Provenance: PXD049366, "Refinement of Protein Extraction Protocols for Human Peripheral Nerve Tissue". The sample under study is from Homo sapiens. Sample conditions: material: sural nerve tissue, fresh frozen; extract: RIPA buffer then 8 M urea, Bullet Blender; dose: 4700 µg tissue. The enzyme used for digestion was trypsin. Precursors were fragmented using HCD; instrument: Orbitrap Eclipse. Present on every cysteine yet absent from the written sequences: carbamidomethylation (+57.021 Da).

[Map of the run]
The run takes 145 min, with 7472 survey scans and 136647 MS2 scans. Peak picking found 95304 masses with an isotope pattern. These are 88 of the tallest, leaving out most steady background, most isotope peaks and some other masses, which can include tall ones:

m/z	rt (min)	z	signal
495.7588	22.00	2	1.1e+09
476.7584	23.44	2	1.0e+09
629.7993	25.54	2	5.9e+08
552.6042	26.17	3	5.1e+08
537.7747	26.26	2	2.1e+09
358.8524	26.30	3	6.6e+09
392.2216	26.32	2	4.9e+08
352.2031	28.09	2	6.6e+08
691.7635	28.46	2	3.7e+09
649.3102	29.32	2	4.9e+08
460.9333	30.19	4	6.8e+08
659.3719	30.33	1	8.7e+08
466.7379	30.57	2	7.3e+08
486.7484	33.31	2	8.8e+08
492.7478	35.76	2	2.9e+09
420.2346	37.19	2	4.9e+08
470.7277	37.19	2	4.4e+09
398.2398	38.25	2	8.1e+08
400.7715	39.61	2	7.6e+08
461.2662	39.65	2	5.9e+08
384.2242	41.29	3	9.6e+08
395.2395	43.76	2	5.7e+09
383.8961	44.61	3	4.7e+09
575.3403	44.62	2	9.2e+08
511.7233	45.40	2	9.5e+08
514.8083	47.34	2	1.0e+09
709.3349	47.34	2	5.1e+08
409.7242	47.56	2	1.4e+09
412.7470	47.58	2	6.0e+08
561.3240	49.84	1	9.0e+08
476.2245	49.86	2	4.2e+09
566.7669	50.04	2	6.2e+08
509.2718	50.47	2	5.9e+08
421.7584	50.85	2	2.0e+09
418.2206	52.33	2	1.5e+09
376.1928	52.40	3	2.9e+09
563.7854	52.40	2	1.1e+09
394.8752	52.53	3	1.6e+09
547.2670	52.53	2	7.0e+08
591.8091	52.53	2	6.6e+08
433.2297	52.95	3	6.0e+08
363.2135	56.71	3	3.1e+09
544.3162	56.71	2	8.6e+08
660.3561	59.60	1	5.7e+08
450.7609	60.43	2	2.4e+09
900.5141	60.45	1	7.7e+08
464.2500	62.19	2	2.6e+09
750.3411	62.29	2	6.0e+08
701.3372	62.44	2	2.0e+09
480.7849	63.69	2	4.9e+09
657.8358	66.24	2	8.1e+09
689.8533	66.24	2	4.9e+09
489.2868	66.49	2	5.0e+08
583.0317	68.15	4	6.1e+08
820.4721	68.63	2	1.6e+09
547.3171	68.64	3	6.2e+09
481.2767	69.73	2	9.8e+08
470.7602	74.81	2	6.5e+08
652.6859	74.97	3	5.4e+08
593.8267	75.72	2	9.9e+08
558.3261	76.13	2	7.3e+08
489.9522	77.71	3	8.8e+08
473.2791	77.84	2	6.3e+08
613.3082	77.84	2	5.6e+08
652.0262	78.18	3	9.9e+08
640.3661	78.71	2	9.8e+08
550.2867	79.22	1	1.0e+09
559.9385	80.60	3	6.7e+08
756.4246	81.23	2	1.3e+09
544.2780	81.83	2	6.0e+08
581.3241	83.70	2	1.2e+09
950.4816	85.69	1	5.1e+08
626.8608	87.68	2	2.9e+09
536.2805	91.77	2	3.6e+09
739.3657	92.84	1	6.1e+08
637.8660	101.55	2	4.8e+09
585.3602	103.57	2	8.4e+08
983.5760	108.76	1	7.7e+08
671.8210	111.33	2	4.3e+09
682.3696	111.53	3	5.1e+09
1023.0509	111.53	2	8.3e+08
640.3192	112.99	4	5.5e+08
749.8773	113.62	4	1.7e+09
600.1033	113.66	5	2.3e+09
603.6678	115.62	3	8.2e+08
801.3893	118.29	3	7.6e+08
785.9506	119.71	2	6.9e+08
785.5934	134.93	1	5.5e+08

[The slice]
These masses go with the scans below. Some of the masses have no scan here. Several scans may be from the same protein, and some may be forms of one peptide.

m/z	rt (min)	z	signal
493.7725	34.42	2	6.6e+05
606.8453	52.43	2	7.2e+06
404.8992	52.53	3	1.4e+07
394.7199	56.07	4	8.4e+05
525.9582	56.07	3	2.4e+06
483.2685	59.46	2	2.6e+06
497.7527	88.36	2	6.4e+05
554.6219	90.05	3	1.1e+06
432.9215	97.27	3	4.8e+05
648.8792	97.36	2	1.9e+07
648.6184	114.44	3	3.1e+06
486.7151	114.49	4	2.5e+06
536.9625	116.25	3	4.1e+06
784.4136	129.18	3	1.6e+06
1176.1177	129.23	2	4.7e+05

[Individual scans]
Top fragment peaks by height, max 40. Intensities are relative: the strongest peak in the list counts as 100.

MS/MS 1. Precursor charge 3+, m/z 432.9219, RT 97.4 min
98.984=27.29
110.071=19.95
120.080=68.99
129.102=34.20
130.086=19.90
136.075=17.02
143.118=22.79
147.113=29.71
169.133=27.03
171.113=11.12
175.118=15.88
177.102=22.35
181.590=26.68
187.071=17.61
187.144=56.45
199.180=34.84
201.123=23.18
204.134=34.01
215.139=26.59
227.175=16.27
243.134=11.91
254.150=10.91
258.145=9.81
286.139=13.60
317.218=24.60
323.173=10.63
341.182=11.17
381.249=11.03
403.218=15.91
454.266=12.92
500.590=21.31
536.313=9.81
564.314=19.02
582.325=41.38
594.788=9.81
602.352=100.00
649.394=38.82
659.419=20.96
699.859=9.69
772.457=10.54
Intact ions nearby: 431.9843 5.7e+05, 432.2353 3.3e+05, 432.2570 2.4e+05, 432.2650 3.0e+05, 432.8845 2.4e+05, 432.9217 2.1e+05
Best candidate: PVGSLAGIGEVLGK (prob. 0.90)
From: Barrier-to-autointegration factor (BANF1, O75531)
Identified fragments: [(602.352, "y6+"), (582.325, "b7+"), (129.102, "y1-H2O+"), (204.134, "y2+"), (147.113, "y1+"), (169.133, "a2+"), (317.218, "y3+"), (130.086, "y1-NH3+"), (564.314, "b7-H2O+"), (286.139, "internal GEV"), (454.266, "b5+"), (341.182, "b4+"), (254.150, "b3+"), (323.173, "b4-H2O+"), (772.457, "y8+"), (258.145, "internal GSL")]

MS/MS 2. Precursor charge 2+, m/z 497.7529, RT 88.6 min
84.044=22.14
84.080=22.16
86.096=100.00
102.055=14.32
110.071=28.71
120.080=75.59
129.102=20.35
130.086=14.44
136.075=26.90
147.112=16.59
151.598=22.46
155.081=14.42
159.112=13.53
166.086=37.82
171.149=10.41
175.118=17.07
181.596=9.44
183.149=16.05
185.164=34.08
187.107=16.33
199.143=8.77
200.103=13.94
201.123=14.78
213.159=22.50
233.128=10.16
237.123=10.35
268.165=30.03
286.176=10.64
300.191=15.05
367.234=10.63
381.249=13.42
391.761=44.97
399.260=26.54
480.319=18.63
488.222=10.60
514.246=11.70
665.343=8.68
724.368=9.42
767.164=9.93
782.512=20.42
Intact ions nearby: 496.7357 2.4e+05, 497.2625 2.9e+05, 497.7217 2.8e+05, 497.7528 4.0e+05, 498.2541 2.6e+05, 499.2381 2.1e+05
Best candidate: AGAAPYVQAF (prob. 0.75)
From: Adenylyl cyclase-associated protein 1 (CAP1, Q01518), if the peptide is right
Identified fragments: [(120.080, "immonium F"), (166.086, "y1+"), (136.075, "immonium Y"), (84.044, "immonium Q-NH3"), (200.103, "b3+"), (237.123, "y2+"), (724.368, "y6+")]

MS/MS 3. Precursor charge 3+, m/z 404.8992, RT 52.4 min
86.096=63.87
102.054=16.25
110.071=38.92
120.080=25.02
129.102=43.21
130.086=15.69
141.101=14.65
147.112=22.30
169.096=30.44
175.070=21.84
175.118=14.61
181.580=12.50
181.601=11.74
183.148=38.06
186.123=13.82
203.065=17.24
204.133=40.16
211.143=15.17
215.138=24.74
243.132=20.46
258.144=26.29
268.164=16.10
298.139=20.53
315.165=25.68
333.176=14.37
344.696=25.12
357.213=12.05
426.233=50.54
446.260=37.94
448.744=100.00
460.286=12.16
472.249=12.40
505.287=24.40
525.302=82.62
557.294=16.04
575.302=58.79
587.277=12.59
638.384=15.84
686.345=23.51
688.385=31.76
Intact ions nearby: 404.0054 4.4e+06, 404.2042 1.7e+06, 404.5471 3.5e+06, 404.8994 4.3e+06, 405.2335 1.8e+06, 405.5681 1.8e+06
Best candidate: KEPAVLELEGK (prob. 0.99)
From: Adenylyl cyclase-associated protein 1 (CAP1, Q01518)
Identified fragments: [(525.302, "b5+"), (86.096, "immonium L/I"), (575.302, "y5+"), (426.233, "b4+"), (129.102, "y1-H2O+"), (204.133, "y2+"), (446.260, "y4+"), (688.385, "y6+"), (169.096, "b3-H2O++"), (258.144, "b2+"), (315.165, "y3-H2O+"), (344.696, "y6++"), (215.138, "internal LE-CO"), (147.112, "y1+"), (298.139, "internal EPA"), (243.132, "internal LE"), (102.054, "immonium E"), (268.164, "internal PAV"), (557.294, "y5-H2O+"), (638.384, "b6+"), (130.086, "y1-NH3+"), (333.176, "y3+"), (186.123, "y2-H2O+")]

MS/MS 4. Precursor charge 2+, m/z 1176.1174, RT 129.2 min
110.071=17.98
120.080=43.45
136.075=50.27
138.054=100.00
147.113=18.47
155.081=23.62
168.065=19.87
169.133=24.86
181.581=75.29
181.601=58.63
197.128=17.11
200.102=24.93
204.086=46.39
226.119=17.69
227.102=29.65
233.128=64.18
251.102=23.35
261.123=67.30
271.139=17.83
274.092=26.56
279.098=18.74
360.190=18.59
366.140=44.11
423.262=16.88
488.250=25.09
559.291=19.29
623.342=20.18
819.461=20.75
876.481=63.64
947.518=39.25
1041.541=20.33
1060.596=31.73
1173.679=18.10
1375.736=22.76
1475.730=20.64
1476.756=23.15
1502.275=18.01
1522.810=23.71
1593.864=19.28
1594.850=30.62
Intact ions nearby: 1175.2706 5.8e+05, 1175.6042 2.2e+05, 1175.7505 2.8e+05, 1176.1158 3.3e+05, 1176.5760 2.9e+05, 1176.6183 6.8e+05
Best candidate: AGAAPYVQAFDSLLAGPVAEYLK (prob. 0.99)
From: Adenylyl cyclase-associated protein 1 (CAP1, Q01518)
Identified fragments: [(876.481, "y8+"), (136.075, "immonium Y"), (120.080, "immonium F"), (947.518, "y9+"), (1060.596, "y10+"), (488.250, "internal PYVQ"), (200.102, "b3+"), (1522.810, "y14+"), (1375.736, "y13+"), (819.461, "y7+"), (1475.730, "b15+"), (623.342, "y5+"), (1593.864, "y15+"), (360.190, "internal PYV"), (147.113, "y1+"), (1173.679, "y11+"), (271.139, "b4+"), (226.119, "internal AGP"), (423.262, "y3+")]

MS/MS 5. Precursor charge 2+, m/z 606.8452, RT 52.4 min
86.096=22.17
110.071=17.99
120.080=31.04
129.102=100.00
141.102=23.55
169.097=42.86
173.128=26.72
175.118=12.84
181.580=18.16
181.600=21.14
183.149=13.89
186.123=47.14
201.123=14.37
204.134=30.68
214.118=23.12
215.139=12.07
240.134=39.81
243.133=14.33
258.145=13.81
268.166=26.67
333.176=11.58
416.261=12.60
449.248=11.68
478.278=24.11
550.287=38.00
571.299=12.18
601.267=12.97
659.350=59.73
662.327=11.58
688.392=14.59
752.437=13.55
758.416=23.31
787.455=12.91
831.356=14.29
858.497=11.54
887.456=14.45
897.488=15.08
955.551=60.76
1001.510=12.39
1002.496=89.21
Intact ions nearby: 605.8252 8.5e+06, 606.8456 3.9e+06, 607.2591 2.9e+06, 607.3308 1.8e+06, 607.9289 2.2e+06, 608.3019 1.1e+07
Same neutral mass as scan 3, in a different charge state and at about the same time. The peaks in common include that scan's b2+, y2+, y3+ and y6+.
Best candidate: KEPAVLELEGK (prob. 0.99)
From: Adenylyl cyclase-associated protein 1 (CAP1, Q01518)
Identified fragments: [(129.102, "y1-H2O+"), (955.551, "y9+"), (186.123, "y2-H2O+"), (240.134, "b2-H2O+"), (204.134, "y2+"), (268.166, "internal PAV"), (478.278, "y9++"), (86.096, "immonium L/I"), (688.392, "y6+"), (258.145, "b2+"), (787.455, "y7+"), (333.176, "y3+"), (858.497, "y8+")]

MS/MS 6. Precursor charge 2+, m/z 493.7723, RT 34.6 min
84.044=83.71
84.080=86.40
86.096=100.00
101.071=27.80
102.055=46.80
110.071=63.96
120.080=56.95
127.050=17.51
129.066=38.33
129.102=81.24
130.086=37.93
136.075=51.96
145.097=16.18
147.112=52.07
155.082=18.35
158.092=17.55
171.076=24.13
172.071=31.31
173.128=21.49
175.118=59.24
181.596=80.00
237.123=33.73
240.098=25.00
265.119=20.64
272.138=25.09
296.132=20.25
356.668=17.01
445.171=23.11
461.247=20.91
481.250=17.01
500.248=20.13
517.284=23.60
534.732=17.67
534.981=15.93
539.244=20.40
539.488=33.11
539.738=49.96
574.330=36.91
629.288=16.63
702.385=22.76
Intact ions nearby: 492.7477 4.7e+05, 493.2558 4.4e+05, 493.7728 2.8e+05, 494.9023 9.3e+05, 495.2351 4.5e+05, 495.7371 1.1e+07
Best candidate: GNLQLQGTR (prob. 0.99)
From: Chondroitin sulfate proteoglycan 4 (CSPG4, Q6UVK1)
Identified fragments: [(86.096, "immonium L/I"), (84.044, "immonium Q-NH3"), (175.118, "y1+"), (574.330, "y5+"), (172.071, "b2+"), (101.071, "immonium Q"), (702.385, "y6+"), (461.247, "y4+"), (158.092, "y1-NH3+")]

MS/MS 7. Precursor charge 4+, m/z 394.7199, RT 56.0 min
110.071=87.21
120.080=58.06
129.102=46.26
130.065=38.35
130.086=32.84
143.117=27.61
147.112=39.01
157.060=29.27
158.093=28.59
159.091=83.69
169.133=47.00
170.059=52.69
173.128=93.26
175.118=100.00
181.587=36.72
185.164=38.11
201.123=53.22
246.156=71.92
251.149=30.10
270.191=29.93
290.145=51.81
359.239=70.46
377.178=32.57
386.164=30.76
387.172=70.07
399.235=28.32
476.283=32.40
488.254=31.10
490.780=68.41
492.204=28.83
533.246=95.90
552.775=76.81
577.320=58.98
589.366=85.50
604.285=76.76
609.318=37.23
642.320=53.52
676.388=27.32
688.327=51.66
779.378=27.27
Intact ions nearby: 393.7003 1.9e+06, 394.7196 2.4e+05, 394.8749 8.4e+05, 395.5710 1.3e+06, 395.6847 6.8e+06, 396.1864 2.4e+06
Best candidate: RLEAGDHPVELLAR (prob. 0.99)
From: SPARC (SPARC, P09486)
Identified fragments: [(175.118, "y1+"), (110.071, "immonium H"), (552.775, "b10++"), (246.156, "y2+"), (359.239, "y3+"), (642.320, "b6+"), (609.318, "b11++"), (488.254, "b9++"), (270.191, "b2+"), (158.093, "y1-NH3+"), (399.235, "b3+"), (779.378, "b7+")]

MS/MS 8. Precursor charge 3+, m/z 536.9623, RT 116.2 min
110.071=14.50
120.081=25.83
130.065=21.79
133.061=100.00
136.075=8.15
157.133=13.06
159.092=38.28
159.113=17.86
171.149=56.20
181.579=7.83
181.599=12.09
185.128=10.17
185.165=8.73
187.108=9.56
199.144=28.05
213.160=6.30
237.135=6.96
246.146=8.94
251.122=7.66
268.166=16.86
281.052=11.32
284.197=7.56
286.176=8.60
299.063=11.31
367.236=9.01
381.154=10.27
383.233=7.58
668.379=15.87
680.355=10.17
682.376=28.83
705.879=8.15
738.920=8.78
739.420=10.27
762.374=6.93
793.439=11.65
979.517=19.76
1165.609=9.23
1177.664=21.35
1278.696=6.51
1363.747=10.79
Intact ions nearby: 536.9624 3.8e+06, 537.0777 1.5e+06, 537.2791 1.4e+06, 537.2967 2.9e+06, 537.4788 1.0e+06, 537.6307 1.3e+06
Best candidate: VVSVLTVVHQDWLN (prob. 0.80)
From: Immunoglobulin heavy constant gamma 2 (IGHG2, P01859), if the peptide is right
Identified fragments: [(133.061, "y1+"), (171.149, "a2+"), (159.092, "immonium W"), (682.376, "b12++"), (199.144, "b2+"), (1177.664, "b11+"), (159.113, "internal VS-CO"), (268.166, "b3-H2O+"), (110.071, "immonium H"), (1363.747, "b12+"), (739.420, "b13++ 13C"), (381.154, "internal HQD"), (187.108, "internal VS"), (367.236, "b4-H2O+"), (246.146, "y2+"), (738.920, "b13++"), (185.165, "internal VL-CO"), (286.176, "b3+"), (705.879, "y12++"), (237.135, "internal VH"), (213.160, "internal VL")]

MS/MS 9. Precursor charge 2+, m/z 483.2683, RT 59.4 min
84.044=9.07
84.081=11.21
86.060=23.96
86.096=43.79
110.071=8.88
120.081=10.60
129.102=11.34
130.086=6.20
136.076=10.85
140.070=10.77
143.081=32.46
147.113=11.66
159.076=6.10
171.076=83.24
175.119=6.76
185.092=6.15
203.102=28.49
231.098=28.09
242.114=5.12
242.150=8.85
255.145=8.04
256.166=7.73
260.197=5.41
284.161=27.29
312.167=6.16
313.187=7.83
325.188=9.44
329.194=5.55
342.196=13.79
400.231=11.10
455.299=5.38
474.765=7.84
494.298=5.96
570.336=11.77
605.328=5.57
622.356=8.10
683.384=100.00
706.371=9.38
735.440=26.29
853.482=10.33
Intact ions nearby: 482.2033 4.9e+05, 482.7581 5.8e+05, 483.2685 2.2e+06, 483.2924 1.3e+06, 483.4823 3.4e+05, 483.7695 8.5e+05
Best candidate: TELQAYIK (prob. 0.99)
From: Adenylyl cyclase-associated protein 1 (CAP1, Q01518)
Identified fragments: [(86.096, "immonium L/I"), (203.102, "a2+"), (231.098, "b2+"), (735.440, "y6+"), (147.113, "y1+"), (129.102, "y1-H2O+"), (84.081, "immonium K-NH3"), (136.076, "immonium Y"), (84.044, "immonium E-H2O"), (622.356, "y5+"), (313.187, "internal LQA"), (130.086, "y1-NH3+"), (494.298, "y4+"), (605.328, "y5-NH3+"), (260.197, "y2+")]

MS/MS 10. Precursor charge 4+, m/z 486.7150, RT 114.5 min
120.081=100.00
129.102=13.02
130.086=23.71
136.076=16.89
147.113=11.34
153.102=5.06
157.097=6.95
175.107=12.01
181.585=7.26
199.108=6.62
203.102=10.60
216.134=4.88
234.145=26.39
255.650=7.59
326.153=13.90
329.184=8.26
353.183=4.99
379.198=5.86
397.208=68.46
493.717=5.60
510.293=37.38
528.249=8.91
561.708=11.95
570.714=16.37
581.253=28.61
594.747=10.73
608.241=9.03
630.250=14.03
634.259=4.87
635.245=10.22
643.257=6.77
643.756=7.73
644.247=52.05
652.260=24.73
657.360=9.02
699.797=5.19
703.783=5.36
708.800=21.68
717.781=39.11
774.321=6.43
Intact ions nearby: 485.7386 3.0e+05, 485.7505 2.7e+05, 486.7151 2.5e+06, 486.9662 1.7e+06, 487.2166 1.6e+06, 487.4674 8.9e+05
Best candidate: TTPPMLDSDGSFFLYSK and a calcium ion in place of two protons (+37.947 Da), position not fixed by the fragments (prob. 0.90)
From: Immunoglobulin heavy constant gamma 2 (IGHG2, P01859) (or a close relative)
Identified fragments: [(120.081, "immonium F"), (397.208, "b4+"), (510.293, "y4+"), (234.145, "y2+"), (652.260, "y11++"), (130.086, "y1-NH3+"), (708.800, "y12++"), (136.076, "immonium Y"), (326.153, "internal PPM"), (129.102, "y1-H2O+"), (175.107, "a2+"), (147.113, "y1+"), (594.747, "y10++"), (203.102, "b2+"), (657.360, "y5+"), (528.249, "b5+"), (329.184, "y5++"), (643.756, "y11-H2O++ 13C"), (255.650, "y4++"), (643.257, "y11-H2O++"), (199.108, "y3++"), (774.321, "y13++"), (379.198, "b4-H2O+"), (699.797, "y12-H2O++"), (216.134, "y2-H2O+")]

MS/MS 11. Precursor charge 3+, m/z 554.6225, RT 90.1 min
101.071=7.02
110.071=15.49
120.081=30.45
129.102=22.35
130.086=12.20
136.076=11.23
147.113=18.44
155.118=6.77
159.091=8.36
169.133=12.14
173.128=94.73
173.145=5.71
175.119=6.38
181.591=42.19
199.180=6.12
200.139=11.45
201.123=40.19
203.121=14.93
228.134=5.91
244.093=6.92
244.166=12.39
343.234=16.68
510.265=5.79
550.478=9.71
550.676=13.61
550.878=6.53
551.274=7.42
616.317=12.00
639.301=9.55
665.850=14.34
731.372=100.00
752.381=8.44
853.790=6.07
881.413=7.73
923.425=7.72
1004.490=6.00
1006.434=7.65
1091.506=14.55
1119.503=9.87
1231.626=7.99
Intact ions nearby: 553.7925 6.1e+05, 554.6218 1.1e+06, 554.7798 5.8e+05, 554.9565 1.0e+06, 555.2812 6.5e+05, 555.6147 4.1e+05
Best candidate: TVMVNIENPEGIPVK with a sodium ion in place of a proton (+21.982 Da) (unlocalised) (prob. 0.90)
From: Complement C3 (C3, P01024)
Identified fragments: [(731.372, "y13++"), (173.128, "a2+"), (201.123, "b2+"), (129.102, "y1-H2O+"), (147.113, "y1+"), (343.234, "y3+"), (665.850, "y12++"), (130.086, "y1-NH3+"), (616.317, "y11++"), (200.139, "internal NI-CO"), (1231.626, "y11+"), (923.425, "b8+"), (228.134, "internal NI")]

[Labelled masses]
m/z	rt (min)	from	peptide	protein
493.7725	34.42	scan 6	GNLQLQGTR	CSPG4
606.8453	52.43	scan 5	KEPAVLELEGK	CAP1
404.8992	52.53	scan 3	KEPAVLELEGK	CAP1
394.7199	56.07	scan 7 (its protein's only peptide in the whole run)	RLEAGDHPVELLAR	SPARC (rests on one peptide)
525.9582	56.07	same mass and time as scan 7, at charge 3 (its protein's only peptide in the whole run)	RLEAGDHPVELLAR	SPARC (rests on one peptide)
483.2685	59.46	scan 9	TELQAYIK	CAP1
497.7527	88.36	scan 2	AGAAPYVQAF (uncertain)	CAP1, if the peptide is right
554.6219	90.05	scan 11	TVMVNIENPEGIPVK plus a sodium ion in place of a proton (+21.982 Da), site not determined	C3
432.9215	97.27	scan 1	PVGSLAGIGEVLGK	BANF1
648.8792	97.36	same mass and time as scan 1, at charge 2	PVGSLAGIGEVLGK	BANF1
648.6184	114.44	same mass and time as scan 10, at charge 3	TTPPMLDSDGSFFLYSK with a calcium ion in place of two protons (+37.947 Da); the site is not settled	IGHG2 (or a close relative)
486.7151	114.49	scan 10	TTPPMLDSDGSFFLYSK and a calcium ion in place of two protons (+37.947 Da), position not fixed by the fragments	IGHG2 (or a close relative)
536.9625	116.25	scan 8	VVSVLTVVHQDWLN (uncertain)	IGHG2, if the peptide is right
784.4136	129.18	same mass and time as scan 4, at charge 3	AGAAPYVQAFDSLLAGPVAEYLK	CAP1
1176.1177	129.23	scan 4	AGAAPYVQAFDSLLAGPVAEYLK	CAP1

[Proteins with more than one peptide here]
- Scans 3, 4, 5 and 9: 3 peptides of Adenylyl cyclase-associated protein 1 (CAP1, Q01518). These scans cover residues 38-60, 191-198 and 317-327 of its 475 residues. Scan 2 may belong here too.